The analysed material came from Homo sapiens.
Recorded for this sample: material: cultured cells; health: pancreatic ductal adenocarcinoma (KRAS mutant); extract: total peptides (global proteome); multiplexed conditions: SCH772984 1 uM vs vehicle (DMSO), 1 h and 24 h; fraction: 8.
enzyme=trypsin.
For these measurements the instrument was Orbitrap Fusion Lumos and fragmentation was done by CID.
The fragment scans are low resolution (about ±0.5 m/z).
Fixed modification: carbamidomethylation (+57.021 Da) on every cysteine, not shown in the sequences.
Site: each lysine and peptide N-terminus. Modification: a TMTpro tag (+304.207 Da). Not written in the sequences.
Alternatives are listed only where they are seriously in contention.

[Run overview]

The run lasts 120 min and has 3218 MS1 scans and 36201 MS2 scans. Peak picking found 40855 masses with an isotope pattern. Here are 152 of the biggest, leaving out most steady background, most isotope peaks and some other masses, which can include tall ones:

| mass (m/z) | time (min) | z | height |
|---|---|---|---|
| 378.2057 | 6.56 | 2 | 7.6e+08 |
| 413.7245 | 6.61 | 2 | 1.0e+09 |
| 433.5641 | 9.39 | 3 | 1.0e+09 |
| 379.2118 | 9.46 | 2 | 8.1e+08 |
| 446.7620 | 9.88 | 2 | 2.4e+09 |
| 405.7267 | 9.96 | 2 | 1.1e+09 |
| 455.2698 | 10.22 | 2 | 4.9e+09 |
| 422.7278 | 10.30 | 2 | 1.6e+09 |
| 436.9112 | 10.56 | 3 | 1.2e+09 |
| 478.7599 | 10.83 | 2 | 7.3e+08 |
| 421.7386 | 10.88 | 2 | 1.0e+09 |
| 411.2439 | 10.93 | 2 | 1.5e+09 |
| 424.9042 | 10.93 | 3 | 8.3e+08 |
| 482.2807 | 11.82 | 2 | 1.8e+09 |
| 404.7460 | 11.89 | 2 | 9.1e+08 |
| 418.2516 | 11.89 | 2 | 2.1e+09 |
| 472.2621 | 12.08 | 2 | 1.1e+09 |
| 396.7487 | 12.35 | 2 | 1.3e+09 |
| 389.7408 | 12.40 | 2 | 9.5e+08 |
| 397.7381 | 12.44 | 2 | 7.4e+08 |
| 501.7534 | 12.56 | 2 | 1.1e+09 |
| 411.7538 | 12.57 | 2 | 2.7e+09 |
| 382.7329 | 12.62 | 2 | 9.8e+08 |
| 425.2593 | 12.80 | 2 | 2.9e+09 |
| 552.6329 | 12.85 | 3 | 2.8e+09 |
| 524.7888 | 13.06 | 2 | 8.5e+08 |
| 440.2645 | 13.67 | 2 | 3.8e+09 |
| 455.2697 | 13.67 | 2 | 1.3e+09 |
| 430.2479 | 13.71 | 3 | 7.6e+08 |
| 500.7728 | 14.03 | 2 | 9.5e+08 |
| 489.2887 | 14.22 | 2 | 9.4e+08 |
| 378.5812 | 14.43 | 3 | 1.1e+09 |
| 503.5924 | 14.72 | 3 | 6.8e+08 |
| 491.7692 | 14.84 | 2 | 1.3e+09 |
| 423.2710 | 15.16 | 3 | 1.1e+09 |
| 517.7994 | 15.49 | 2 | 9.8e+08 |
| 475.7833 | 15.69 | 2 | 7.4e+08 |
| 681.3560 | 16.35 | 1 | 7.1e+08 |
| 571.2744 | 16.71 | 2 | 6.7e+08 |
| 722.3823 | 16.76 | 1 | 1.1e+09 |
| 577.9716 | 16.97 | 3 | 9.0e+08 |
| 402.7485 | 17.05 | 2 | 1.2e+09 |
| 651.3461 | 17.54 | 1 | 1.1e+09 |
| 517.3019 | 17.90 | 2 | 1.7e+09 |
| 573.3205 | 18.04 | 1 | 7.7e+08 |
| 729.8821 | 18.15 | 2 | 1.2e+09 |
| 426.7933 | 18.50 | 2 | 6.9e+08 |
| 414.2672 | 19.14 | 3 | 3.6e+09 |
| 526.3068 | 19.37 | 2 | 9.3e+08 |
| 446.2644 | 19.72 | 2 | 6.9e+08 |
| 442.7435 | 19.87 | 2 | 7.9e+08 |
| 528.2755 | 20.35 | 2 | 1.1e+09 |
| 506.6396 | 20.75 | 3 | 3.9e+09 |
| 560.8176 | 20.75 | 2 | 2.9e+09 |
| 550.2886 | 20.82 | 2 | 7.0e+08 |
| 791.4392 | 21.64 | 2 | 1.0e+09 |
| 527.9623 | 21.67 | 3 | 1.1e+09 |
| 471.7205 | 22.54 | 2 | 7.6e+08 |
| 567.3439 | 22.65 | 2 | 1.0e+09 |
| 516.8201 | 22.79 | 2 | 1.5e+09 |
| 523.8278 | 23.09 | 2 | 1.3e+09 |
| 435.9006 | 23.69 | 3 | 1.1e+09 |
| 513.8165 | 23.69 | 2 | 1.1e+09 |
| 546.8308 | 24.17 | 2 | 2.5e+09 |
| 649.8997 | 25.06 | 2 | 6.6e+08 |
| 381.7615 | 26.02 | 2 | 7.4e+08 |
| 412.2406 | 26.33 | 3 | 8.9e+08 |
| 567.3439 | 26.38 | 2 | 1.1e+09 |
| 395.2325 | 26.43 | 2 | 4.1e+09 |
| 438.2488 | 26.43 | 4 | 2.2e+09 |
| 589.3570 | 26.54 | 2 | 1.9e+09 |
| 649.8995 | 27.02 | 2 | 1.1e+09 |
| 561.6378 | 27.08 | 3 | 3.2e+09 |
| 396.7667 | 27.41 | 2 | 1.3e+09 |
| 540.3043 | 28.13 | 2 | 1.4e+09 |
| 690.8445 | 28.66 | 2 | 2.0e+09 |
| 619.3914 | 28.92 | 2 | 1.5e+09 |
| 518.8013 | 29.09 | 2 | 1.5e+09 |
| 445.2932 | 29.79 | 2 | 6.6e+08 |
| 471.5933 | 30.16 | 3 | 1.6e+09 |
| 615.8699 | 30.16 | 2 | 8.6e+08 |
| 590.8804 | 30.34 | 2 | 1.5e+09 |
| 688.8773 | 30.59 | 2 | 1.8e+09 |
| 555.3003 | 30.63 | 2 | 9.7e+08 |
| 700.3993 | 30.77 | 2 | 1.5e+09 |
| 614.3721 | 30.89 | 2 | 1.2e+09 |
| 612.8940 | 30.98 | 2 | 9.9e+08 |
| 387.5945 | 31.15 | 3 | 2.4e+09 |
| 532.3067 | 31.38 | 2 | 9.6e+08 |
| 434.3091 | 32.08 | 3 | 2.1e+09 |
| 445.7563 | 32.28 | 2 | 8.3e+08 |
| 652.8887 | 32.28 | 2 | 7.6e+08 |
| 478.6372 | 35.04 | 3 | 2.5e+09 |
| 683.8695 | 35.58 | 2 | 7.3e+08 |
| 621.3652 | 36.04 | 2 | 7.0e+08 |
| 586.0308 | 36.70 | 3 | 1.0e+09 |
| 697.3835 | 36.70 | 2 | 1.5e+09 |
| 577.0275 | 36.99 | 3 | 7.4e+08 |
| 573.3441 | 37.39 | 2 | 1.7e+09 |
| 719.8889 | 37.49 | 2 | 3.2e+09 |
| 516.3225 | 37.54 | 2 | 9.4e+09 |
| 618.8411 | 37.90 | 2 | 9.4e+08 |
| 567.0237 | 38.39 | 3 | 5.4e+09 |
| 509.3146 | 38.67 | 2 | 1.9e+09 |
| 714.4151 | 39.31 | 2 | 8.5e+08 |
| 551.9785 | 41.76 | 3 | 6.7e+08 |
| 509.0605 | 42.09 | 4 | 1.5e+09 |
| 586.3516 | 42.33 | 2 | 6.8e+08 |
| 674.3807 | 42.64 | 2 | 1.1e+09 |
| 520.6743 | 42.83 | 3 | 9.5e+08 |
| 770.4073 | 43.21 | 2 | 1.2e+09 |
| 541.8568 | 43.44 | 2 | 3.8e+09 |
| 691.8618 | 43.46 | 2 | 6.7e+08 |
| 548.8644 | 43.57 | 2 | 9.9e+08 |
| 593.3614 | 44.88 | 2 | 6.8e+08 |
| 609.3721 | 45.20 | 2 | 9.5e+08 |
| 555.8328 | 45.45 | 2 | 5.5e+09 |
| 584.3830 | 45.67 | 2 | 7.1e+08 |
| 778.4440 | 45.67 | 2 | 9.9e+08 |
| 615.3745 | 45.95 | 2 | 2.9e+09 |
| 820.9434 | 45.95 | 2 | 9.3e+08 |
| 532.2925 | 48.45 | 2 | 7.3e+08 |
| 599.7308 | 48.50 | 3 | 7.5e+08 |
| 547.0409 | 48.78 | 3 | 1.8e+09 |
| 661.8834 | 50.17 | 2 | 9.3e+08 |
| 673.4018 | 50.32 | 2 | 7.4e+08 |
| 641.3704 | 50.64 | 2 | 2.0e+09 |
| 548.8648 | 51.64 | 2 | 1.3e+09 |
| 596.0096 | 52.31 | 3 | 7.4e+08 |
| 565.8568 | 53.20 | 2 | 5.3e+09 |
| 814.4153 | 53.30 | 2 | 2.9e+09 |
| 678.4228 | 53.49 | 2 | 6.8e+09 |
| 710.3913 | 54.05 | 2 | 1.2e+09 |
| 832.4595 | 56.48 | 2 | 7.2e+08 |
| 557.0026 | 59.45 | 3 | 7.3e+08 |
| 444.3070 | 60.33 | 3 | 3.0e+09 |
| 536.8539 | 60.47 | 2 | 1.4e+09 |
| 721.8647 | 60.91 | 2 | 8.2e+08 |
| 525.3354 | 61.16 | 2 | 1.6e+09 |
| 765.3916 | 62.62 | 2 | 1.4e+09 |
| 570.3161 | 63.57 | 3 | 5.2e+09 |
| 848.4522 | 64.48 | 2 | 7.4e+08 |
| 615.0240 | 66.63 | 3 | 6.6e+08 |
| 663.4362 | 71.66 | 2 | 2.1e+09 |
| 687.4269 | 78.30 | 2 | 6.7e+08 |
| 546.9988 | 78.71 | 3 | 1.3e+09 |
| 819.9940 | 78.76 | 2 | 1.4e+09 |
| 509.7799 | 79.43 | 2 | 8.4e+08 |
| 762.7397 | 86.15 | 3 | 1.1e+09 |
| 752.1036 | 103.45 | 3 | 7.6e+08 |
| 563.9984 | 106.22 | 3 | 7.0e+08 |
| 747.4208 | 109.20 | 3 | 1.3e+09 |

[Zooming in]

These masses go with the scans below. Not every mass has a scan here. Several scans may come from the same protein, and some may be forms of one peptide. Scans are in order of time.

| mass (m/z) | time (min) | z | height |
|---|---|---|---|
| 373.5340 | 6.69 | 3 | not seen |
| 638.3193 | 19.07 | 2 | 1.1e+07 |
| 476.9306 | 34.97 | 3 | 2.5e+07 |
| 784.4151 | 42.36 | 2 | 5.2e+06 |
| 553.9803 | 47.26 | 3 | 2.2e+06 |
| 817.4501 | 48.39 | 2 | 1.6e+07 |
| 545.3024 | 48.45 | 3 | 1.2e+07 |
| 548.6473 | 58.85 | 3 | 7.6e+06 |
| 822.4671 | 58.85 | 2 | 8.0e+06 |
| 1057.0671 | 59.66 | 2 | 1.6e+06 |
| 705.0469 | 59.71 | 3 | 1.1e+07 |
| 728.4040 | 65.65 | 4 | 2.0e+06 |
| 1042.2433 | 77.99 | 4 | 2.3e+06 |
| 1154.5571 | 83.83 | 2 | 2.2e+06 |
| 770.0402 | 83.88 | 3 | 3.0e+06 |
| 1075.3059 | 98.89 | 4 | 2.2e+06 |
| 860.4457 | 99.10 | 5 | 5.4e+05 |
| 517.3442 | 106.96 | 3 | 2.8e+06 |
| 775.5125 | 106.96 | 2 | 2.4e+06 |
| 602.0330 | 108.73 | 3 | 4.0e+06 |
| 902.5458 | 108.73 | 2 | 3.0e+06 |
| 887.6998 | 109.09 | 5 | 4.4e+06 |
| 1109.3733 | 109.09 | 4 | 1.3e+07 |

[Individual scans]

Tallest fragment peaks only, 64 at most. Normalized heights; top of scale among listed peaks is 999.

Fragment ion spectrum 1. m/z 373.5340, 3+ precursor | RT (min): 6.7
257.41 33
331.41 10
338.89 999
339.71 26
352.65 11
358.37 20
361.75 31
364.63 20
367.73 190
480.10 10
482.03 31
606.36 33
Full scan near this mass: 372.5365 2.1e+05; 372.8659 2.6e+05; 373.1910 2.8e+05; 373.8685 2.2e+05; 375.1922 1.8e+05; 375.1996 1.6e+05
Fragment ions:
prec-H2O^3	367.73
b3	606.36
y4^2	257.41
Top candidate: VSDHSNR 0.40

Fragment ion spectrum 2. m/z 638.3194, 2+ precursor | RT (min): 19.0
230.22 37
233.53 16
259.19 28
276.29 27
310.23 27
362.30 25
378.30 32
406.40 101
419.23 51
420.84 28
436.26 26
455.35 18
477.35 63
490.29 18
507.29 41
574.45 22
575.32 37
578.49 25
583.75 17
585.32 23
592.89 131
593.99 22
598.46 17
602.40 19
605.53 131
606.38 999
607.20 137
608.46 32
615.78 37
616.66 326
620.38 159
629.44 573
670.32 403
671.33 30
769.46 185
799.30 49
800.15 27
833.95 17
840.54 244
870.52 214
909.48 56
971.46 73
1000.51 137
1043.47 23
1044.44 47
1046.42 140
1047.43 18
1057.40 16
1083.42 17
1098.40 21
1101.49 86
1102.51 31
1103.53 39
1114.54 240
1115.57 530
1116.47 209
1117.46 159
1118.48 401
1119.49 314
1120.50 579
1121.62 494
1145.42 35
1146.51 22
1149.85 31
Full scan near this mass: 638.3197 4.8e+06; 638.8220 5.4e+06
Fragment ions:
b3	606.38
prec-H2O^2	629.44
y5	670.32
b5	840.54
y7	870.52
b4	769.46
b3+i	607.20
b6	1000.51
b1	406.40
b7	1101.49
b2	477.35
y3-NH3	419.23
y6	799.30
y4	507.29
a1	378.30
b7+i	1102.51
y5+i	671.33
y2-NH3	259.19
y6+i	800.15
y2	276.29
y3	436.26
a3	578.49
y4-NH3	490.29
Top candidate: TAEYACTR 0.99

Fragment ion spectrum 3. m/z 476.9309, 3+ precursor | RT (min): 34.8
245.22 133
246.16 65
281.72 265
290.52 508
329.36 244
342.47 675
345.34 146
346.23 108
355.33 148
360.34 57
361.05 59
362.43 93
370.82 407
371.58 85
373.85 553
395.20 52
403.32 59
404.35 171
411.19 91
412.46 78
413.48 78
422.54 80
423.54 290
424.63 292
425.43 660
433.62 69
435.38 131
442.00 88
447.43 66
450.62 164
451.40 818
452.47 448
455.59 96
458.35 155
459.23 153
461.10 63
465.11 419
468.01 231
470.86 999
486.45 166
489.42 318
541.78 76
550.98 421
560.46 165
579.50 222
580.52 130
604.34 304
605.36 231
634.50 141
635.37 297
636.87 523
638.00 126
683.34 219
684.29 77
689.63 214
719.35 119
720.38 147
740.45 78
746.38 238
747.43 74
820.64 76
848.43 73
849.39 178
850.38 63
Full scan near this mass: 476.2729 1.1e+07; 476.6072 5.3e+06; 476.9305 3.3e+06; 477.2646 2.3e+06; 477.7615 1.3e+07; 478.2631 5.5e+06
Fragment ions:
y10^2	470.86
y7^2	342.47
b9^2	550.98
y8^2	370.82
b2	489.42
y3	329.36
b5	746.38
b10^2	579.50
y7	683.34
b4	689.63
b8^2	486.45
b3	560.46
y4	458.35
y9^2	435.38
b7-H2O^2	442.00
b6^2	422.54
y8	740.45
y7+i	684.29
b5+i	747.43
Top candidate: ALAEGPGAEGPR 0.99

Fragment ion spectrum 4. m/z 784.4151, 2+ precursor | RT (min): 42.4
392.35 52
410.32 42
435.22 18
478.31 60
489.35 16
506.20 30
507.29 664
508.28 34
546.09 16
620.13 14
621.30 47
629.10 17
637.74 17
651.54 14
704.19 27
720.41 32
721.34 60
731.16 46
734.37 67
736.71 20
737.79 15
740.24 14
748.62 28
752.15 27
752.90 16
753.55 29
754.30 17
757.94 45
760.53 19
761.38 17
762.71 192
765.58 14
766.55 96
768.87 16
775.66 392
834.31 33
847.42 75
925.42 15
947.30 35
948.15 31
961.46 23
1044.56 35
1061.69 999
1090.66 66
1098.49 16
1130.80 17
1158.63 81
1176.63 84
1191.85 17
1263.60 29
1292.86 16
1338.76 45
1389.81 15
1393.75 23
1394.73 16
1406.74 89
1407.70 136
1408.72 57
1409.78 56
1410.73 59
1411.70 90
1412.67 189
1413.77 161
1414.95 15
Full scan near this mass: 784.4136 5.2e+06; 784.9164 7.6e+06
Fragment ions:
y9	1061.69
b2	507.29
prec-H2O^2	775.66
y10	1176.63
y10-H2O	1158.63
b5	847.42
b4	734.37
b7	1090.66
y4	478.31
y6	721.34
b1	392.35
b3	621.30
y9-NH3	1044.56
b2+i	508.28
y7	834.31
b6	961.46
b10	1393.75
b10+i	1394.73
Top candidate: SN[Deamidated]NIINETTTR 0.98

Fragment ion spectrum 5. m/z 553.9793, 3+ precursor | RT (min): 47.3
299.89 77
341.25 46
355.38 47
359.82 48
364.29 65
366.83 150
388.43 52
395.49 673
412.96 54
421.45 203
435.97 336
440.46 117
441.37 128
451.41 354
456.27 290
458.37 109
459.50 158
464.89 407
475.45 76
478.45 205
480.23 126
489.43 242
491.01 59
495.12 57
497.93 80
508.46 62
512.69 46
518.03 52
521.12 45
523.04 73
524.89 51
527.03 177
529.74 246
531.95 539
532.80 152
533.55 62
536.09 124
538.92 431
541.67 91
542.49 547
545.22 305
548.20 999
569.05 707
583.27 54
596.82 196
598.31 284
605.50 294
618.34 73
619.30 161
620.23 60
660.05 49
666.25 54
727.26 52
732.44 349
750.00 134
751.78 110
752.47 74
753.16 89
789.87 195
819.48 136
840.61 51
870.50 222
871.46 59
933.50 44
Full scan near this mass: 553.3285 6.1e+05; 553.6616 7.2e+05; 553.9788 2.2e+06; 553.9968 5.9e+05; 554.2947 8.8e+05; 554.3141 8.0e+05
Fragment ions:
prec-H2O^3	548.20
b7^2	531.95
y5^2	464.89
y1	451.41
b4	732.44
b8^2	605.50
y2	598.31
y4^2	421.45
b3	619.30
b4^2	366.83
b5	819.48
b6-H2O^2	458.37
b3+i	620.23
y3	727.26
b6	933.50
Top candidate: SNILSNEM[Oxidation]K 0.99

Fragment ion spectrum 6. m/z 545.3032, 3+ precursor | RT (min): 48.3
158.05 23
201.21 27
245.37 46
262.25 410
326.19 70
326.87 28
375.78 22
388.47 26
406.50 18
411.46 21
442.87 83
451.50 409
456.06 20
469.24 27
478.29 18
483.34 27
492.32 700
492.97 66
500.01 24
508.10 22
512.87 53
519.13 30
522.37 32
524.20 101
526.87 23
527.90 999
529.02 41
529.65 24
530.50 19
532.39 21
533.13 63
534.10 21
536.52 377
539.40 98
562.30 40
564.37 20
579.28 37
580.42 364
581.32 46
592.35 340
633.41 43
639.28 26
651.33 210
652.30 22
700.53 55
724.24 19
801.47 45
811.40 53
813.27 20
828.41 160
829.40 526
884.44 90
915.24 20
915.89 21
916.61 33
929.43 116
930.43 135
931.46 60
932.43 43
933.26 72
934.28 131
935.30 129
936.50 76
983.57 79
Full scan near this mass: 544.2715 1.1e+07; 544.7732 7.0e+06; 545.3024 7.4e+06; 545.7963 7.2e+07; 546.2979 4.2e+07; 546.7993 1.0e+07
Fragment ions:
b7^2	527.90
b6^2	492.32
y1	451.50
y2	580.42
b8^2	592.35
y3	651.33
prec-H2O^3	539.40
b5	884.44
b5^2	442.87
b6	983.57
y2+i	581.32
y3-H2O	633.41
y4^2	375.78
y3+i	652.30
y5^2	411.46
Top candidate: TEYDAVAEK 0.99

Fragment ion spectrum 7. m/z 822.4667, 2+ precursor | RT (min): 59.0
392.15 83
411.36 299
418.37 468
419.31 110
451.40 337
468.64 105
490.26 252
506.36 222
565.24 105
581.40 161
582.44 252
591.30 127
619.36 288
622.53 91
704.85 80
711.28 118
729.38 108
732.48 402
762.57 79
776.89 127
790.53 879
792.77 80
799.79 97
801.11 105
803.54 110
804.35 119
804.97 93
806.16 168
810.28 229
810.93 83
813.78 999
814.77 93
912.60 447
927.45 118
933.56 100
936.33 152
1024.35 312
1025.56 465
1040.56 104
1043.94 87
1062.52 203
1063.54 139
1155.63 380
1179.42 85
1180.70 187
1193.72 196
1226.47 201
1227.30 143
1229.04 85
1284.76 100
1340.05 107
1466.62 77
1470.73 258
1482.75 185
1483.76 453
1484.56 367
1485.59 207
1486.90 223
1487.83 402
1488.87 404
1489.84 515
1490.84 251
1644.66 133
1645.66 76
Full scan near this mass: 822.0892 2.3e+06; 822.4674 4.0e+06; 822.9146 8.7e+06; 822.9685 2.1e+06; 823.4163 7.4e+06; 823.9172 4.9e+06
Against scan 5, the neutral mass is about 16.00 Da lighter. Recurring here: scan 5's b3, b4, b6 and y1. Moved by the same mass: that scan's y2 to 582.44.
Fragment ions:
prec-H2O^2	813.78
y6	1025.56
y5	912.60
b4	732.48
y1	451.40
b3	619.36
y2	582.44
b2	506.36
b7	1062.52
b8	1193.72
b7+i	1063.54
a3	591.30
b6	933.56
b1	392.15
Top candidate: SNILSNEMK 0.99

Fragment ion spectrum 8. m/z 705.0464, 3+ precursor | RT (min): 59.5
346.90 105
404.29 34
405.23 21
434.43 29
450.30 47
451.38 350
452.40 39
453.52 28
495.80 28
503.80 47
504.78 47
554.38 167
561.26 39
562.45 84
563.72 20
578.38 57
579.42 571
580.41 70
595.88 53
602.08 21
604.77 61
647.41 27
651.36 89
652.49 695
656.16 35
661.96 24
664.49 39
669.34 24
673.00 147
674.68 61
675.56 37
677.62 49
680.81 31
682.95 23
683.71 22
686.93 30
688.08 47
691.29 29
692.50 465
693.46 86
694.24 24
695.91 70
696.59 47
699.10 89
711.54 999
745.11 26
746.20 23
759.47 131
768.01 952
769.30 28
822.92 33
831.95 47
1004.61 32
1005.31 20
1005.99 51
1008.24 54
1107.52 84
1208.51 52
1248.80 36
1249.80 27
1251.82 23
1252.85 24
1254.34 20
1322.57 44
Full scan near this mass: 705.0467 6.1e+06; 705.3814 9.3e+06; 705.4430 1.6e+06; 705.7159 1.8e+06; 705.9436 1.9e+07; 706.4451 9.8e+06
Fragment ions:
b10^2	711.54
b11^2	768.01
y2	579.42
y3	692.50
y1	451.38
b7^2	554.38
y3^2	346.90
prec-H2O^3	699.10
y3+i	693.46
y2-NH3	562.45
b7	1107.52
y2+i	580.41
b8^2	604.77
b8	1208.51
b6^2	504.78
y6^2	503.80
b9	1322.57
y1+i	452.40
b3	664.49
b9^2	661.96
Top candidate: ETENDDVTNVIQK 0.99

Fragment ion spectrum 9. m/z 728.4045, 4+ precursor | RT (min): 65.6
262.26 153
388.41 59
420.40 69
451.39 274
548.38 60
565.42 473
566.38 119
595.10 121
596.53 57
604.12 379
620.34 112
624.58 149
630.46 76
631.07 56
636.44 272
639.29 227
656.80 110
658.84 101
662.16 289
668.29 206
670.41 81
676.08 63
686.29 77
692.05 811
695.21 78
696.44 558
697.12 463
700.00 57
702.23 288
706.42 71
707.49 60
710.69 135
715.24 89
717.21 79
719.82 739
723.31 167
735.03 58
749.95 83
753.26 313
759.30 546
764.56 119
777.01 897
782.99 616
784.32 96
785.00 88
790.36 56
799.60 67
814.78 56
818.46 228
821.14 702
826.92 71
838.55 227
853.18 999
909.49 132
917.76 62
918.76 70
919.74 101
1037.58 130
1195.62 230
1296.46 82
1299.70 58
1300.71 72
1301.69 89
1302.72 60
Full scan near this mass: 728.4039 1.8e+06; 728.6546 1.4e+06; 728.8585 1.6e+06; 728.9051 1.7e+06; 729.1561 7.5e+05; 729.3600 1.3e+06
Fragment ions:
b14^2	853.18
b18^3	692.05
b22^3	821.14
b21^3	782.99
b20^3	759.30
y2	565.42
y9^2	604.12
y1	451.39
y3	636.44
y5	838.55
b17^3	668.29
y6	909.49
y20^3	764.56
y2+i	566.38
b3	620.34
b10^2	656.80
b13^2	784.32
y17^3	670.41
y4-NH3	706.42
y2-NH3	548.38
b12^2	735.03
b5	790.36
Top candidate: TVDLGLTGNHGVVHPSLADSANK 0.99

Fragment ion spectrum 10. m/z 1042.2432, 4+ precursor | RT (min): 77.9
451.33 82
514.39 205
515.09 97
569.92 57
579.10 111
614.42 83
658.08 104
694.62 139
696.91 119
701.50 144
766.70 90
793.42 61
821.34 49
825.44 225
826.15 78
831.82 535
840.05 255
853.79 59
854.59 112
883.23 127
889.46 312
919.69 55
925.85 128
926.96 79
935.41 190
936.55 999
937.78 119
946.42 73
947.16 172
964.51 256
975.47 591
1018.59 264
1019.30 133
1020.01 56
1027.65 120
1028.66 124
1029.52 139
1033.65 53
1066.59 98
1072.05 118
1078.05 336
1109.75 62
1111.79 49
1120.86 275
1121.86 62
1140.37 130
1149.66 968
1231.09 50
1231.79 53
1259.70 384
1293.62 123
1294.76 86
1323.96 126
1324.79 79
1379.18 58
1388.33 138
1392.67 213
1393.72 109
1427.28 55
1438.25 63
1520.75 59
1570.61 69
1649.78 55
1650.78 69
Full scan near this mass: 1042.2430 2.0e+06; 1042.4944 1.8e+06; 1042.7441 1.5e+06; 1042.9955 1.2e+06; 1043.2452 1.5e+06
Fragment ions:
b7	936.55
y16^2	975.47
y13^2	831.82
y19^2	1120.86
y17^2	1018.59
y22^3	840.05
b11	1392.67
y7^2	514.39
y11^2	701.50
y4	694.62
y24^3	925.85
y23^2	1323.96
b17-H2O^2	1028.66
b10	1293.62
y7	1027.65
b11^2	696.91
y8^2	579.10
b11+i	1393.72
y10^2	658.08
y20^3	766.70
b10+i	1294.76
y9^2	614.42
y1	451.33
b13+i	1650.78
b19^2	1109.75
y5	793.42
b12	1520.75
b13	1649.78
b8	1033.65
y19-H2O^2	1111.79
Top candidate: QGSGSSQPMEVQEGYGFGSGDDPYSSAEPHVSGVK 0.99

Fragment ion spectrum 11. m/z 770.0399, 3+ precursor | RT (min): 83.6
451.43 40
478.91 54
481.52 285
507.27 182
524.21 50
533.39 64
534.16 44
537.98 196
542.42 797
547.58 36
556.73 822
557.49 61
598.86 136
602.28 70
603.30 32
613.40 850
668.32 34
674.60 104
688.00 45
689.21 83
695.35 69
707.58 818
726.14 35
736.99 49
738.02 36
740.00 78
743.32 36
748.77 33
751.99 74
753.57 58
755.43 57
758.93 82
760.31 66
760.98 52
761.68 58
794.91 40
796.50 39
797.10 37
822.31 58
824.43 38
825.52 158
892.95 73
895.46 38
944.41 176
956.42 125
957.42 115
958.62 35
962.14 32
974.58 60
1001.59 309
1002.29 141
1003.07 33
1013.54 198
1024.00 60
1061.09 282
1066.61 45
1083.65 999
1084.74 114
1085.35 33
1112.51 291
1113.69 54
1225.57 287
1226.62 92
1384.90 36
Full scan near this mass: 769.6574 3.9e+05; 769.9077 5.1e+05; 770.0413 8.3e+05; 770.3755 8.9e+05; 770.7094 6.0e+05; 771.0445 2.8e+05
Fragment ions:
y9	1083.65
b8^2	613.40
b7^2	556.73
y9^2	542.42
b7	1112.51
b8	1225.57
b6	1013.54
y4-NH3 or b6^2	507.27
y10^2	598.86
y9+i	1084.74
b8+i	1226.62
b13^2	892.95
b15^2	1024.00
b14^2	974.58
b7+i	1113.69
y4	524.21
Top candidate: EGDDYEVIPNSNFYVSR 0.90

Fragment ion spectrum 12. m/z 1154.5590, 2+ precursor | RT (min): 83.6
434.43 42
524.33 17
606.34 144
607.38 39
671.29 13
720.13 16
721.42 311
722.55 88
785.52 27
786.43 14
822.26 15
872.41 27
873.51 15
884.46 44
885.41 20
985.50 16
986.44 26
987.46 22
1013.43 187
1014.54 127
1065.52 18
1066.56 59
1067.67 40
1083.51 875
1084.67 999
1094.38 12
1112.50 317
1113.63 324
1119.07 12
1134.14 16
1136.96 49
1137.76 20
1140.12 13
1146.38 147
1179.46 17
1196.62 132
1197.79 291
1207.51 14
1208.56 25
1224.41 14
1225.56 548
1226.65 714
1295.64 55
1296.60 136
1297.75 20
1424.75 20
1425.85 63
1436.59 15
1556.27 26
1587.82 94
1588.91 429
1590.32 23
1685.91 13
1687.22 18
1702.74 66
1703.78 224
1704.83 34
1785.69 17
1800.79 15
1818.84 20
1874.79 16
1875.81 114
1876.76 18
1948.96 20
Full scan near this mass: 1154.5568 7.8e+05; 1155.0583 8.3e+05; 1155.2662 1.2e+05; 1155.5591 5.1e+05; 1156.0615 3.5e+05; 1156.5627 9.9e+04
Same neutral mass as scan 11, in a different charge state and at about the same time. Shared peaks include that scan's b6, b7, b8, y4 and y9.
Fragment ions:
y9	1083.51
b8	1225.56
b7	1112.50
b4	721.42
b6	1013.43
prec-NH3^2	1146.38
b3	606.34
y10	1196.62
b6+i	1014.54
y13	1587.82
b4+i	722.55
y14	1702.74
y9-NH3	1066.56
y11	1295.64
b5	884.46
b1	434.43
y9-NH3+i	1067.67
b3+i	607.38
y7	872.41
y8	986.44
b8-NH3	1208.56
y12	1424.75
b5+i	885.41
y9-H2O	1065.52
y4	524.33
y7+i	873.51
Top candidate: EGDDYEVIPNSNFYVSR 0.99

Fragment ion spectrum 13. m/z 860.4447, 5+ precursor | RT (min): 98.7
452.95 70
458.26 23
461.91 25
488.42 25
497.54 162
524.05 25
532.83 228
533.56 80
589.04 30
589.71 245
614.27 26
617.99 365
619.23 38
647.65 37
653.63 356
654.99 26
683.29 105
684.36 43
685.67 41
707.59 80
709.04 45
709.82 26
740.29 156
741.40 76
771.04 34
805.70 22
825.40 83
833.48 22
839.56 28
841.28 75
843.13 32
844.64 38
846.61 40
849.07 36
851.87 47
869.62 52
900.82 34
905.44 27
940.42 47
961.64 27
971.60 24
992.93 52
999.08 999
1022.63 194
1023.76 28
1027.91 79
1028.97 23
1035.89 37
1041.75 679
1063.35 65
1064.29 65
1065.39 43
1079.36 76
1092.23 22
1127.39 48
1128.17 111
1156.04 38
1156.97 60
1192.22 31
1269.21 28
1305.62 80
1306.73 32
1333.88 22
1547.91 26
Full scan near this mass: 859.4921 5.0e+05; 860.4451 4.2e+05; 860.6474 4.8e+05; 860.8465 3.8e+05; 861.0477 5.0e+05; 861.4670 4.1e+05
Against scan 3, this peptide measures about 2869.42 Da heavier. Recurring here: scan 3's y4, y7 and y8.
Fragment ions:
b9^2	617.99
b8^2	589.71
b7^2	532.83
y28^3	1022.63
b6^2	497.54
y8	740.29
y7	683.29
b10	1305.62
y8+i	741.40
y10	940.42
y7+i	684.36
b10+i	1306.73
y4	458.26
Top candidate: EEETEAAIGAPPTATEGPETKPVLM[Oxidation]ALAEGPGAEGPR 0.90

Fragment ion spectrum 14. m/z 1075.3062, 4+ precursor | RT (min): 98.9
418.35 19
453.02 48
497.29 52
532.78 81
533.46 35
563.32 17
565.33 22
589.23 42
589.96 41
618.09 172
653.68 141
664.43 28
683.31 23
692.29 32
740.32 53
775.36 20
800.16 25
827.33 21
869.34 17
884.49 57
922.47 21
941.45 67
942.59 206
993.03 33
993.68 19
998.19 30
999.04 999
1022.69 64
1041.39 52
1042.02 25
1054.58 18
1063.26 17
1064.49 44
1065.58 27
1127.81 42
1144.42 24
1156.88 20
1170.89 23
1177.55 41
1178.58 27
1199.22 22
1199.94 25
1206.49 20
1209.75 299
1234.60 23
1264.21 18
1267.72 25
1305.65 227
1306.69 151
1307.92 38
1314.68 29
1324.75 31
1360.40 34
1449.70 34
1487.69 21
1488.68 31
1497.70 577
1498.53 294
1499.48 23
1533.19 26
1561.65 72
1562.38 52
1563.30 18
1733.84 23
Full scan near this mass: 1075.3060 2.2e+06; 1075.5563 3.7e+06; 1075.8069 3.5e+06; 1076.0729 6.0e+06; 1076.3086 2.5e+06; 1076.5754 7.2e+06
The same neutral mass as scan 13, in a different charge state and at about the same time. The peaks in common include that scan's b7^2, b9^2, b10, y7 and y8.
Fragment ions:
y27^2	1497.70
b10	1305.65
b16-H2O^2	942.59
b9^2	618.09
b10+i	1306.69
b10^2	653.68
b7^2	532.78
y8	740.32
b7	1064.49
b8	1177.55
b3	692.29
a3	664.43
b8+i	1178.58
b7+i	1065.58
y20^2	1170.89
b9	1234.60
y7	683.31
y21^2	1199.22
y9	869.34
b2	563.32
Top candidate: EEETEAAIGAPPTATEGPETKPVLM[Oxidation]ALAEGPGAEGPR 0.90

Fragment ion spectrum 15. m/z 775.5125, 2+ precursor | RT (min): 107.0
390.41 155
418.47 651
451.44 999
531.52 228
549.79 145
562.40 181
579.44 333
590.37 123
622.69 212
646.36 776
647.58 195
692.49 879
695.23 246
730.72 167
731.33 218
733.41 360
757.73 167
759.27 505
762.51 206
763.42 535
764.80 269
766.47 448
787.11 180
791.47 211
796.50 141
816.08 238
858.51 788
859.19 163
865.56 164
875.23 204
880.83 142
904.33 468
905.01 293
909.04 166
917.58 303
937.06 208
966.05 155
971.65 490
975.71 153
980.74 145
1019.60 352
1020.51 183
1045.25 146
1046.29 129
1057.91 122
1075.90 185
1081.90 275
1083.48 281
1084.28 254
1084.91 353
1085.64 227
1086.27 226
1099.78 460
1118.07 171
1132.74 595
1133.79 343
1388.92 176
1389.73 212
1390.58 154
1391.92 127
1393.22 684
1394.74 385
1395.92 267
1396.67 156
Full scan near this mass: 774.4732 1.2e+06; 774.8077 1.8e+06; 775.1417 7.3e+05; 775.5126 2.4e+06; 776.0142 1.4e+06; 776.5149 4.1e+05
Fragment ions:
y1	451.44
y3	692.49
b5	858.51
b3	646.36
b1	418.47
y7	1132.74
b4	759.27
b6	971.65
y5	904.33
b7	1099.78
prec-H2O^2	766.47
y6	1019.60
y7+i	1133.79
y2	579.44
b2	531.52
y4	791.47
y6+i	1020.51
y2-NH3	562.40
a1	390.41
Top candidate: IIDLVLQK 0.99

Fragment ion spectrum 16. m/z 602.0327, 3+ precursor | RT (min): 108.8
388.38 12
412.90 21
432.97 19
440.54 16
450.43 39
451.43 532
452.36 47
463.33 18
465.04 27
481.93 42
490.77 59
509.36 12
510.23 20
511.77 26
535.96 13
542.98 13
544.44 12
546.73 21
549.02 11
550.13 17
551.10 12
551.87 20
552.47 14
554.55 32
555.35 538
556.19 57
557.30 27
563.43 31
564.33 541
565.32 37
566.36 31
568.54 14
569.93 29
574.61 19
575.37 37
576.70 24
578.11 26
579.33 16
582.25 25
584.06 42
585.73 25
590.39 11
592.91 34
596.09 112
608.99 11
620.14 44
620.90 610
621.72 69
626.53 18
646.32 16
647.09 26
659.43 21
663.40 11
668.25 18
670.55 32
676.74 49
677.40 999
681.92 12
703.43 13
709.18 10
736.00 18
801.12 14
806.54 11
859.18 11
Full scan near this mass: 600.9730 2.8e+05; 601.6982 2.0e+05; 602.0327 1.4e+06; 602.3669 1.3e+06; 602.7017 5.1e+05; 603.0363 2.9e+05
Fragment ions:
y3	677.40
b9^2	620.90
y2	564.33
b8-H2O^2	555.35
y1	451.43
prec-H2O^3	596.09
y1+i	452.36
y2+i	565.32
y3-H2O	659.43
Top candidate: GDLFAATFLIK 0.98

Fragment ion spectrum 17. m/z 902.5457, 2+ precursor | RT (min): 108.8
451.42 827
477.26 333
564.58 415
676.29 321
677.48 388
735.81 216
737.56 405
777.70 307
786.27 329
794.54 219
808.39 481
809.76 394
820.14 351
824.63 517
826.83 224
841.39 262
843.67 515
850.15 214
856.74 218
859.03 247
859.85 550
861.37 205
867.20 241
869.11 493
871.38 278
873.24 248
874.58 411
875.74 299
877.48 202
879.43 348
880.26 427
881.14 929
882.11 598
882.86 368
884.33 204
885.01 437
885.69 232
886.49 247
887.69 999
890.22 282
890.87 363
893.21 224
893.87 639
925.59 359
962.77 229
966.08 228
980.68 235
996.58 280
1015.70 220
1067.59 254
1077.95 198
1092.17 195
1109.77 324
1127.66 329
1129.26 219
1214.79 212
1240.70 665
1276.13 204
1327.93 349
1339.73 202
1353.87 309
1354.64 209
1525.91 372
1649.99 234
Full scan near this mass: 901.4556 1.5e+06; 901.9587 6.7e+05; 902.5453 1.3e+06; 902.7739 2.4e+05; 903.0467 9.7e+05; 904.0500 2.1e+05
Same neutral mass as scan 16, at another charge and at about the same time. Shared peaks include scan 16's y1, y2 and y3.
Fragment ions:
y1	451.42
b9	1240.70
prec-H2O^2	893.87
y4	824.63
b5	808.39
y2	564.58
b4	737.56
y3	677.48
y5	925.59
y9	1327.93
b6	879.43
b2	477.26
b8	1127.66
b10	1353.87
y6	996.58
y7	1067.59
b7	980.68
y8	1214.79
b6-H2O	861.37
Top candidate: GDLFAATFLIK 0.99

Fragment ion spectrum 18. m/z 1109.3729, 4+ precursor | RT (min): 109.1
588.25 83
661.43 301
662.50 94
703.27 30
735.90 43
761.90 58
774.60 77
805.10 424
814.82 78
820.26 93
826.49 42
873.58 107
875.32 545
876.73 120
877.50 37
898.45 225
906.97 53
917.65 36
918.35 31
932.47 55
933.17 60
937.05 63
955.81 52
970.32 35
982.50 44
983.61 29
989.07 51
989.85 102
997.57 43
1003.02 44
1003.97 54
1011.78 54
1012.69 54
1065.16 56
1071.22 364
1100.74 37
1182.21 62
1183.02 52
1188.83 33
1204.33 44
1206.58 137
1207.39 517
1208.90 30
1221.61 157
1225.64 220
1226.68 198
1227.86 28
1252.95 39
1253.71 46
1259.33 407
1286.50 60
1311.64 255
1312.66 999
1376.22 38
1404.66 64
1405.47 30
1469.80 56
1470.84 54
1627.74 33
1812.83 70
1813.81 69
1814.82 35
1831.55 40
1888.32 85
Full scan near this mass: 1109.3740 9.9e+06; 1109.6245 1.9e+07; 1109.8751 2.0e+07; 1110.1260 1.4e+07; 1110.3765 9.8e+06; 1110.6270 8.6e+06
Fragment ions:
y21^3	875.32
y19^3	805.10
y3	661.43
y21^2	1311.64
b9	1225.64
b9+i	1226.68
y19^2	1206.58
y5	873.58
y3+i	662.50
y12^2	820.26
y4	774.60
b15	1812.83
b15+i	1813.81
b11	1469.80
b11+i	1470.84
y15^2	989.07
b7	997.57
b5	826.49
b13	1627.74
Top candidate: LSSSFGNLDPFGTGQPLPPLQIPQQTAQHSIVLPLK 0.90

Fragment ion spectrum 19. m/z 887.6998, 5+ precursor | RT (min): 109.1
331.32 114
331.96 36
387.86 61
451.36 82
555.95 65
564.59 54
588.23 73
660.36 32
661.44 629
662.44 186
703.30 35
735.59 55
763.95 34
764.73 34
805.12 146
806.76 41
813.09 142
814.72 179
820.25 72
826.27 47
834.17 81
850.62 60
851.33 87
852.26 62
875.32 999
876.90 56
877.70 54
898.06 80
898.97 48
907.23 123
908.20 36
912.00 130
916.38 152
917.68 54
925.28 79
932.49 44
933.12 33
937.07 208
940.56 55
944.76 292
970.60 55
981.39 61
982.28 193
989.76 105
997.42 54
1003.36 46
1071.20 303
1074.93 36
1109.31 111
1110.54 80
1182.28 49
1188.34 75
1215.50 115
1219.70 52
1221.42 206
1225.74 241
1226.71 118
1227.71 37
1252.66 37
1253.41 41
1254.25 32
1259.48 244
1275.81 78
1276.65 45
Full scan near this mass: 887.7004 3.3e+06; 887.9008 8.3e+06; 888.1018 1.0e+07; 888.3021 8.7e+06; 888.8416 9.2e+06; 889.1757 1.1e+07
Same neutral mass as scan 18, in a different charge state and at about the same time. Shared peaks include that scan's b7, b9, y3, y19^3 and y21^3.
Fragment ions:
y21^3	875.32
y3	661.44
b9	1225.74
y3+i	662.44
b13^2	814.72
y19^3	805.12
b15^2	907.23
b9+i	1226.71
y3^2	331.32
b19^2 or y28^3	1109.31
y1	451.36
y4^2	387.86
b7	997.42
Top candidate: LSSSFGNLDPFGTGQPLPPLQIPQQTAQHSIVLPLK 0.90

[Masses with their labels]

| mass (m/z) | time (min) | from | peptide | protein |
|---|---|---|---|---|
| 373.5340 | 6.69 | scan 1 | VSDHSNR (only a guess) | SEC31A (or a close relative), if the peptide is right |
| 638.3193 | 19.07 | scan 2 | TAEYACTR | ACAD9 |
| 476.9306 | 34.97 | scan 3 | ALAEGPGAEGPR | TRIM28 |
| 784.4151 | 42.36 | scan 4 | SN[Deamidated]NIINETTTR | SMC4 |
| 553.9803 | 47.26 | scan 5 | SNILSNEM[Oxidation]K | SMC4 |
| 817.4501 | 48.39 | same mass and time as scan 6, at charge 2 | TEYDAVAEK | SMC4 |
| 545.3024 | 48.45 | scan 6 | TEYDAVAEK | SMC4 |
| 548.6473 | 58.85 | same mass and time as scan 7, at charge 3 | SNILSNEMK | SMC4 |
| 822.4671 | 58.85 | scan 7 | SNILSNEMK | SMC4 |
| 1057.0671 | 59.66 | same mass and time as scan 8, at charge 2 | ETENDDVTNVIQK | IPO8 |
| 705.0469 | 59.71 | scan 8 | ETENDDVTNVIQK | IPO8 |
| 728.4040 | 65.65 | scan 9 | TVDLGLTGNHGVVHPSLADSANK | ACAD9 |
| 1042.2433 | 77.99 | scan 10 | QGSGSSQPMEVQEGYGFGSGDDPYSSAEPHVSGVK | TRIM28 |
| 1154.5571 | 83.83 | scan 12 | EGDDYEVIPNSNFYVSR | SMC4 |
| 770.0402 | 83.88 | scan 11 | EGDDYEVIPNSNFYVSR | SMC4 |
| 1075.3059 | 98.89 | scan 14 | EEETEAAIGAPPTATEGPETKPVLM[Oxidation]ALAEGPGAEGPR | TRIM28 |
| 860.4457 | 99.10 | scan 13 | EEETEAAIGAPPTATEGPETKPVLM[Oxidation]ALAEGPGAEGPR | TRIM28 |
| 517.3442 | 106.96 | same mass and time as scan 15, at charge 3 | IIDLVLQK | IPO8 |
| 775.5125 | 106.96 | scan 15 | IIDLVLQK | IPO8 |
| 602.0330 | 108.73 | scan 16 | GDLFAATFLIK | ANKFY1 |
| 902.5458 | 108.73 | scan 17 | GDLFAATFLIK | ANKFY1 |
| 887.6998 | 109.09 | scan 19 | LSSSFGNLDPFGTGQPLPPLQIPQQTAQHSIVLPLK | SEC31A |
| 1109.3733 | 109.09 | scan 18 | LSSSFGNLDPFGTGQPLPPLQIPQQTAQHSIVLPLK | SEC31A |

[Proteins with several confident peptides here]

- Scans 2 and 9: 2 peptides of Complex I assembly factor ACAD9, mitochondrial (ACAD9, Q9H845). These scans cover residues 322-329 and 478-500 of its 621 residues.
- Scans 3, 10, 13 and 14: 3 peptides of Transcription intermediary factor 1-beta (TRIM28, Q13263). These scans cover residues 435-469 and 555-591 of its 835 residues.
- Scans 4, 5, 6, 7, 11 and 12: 4 peptides of Structural maintenance of chromosomes protein 4 (SMC4, Q9NTJ3). These scans cover residues 171-187, 355-363, 435-445 and 868-876 of its 1288 residues.
- Scans 8 and 15: 2 peptides of Importin-8 (IPO8, O15397). These scans cover residues 553-565 and 639-646 of its 1037 residues.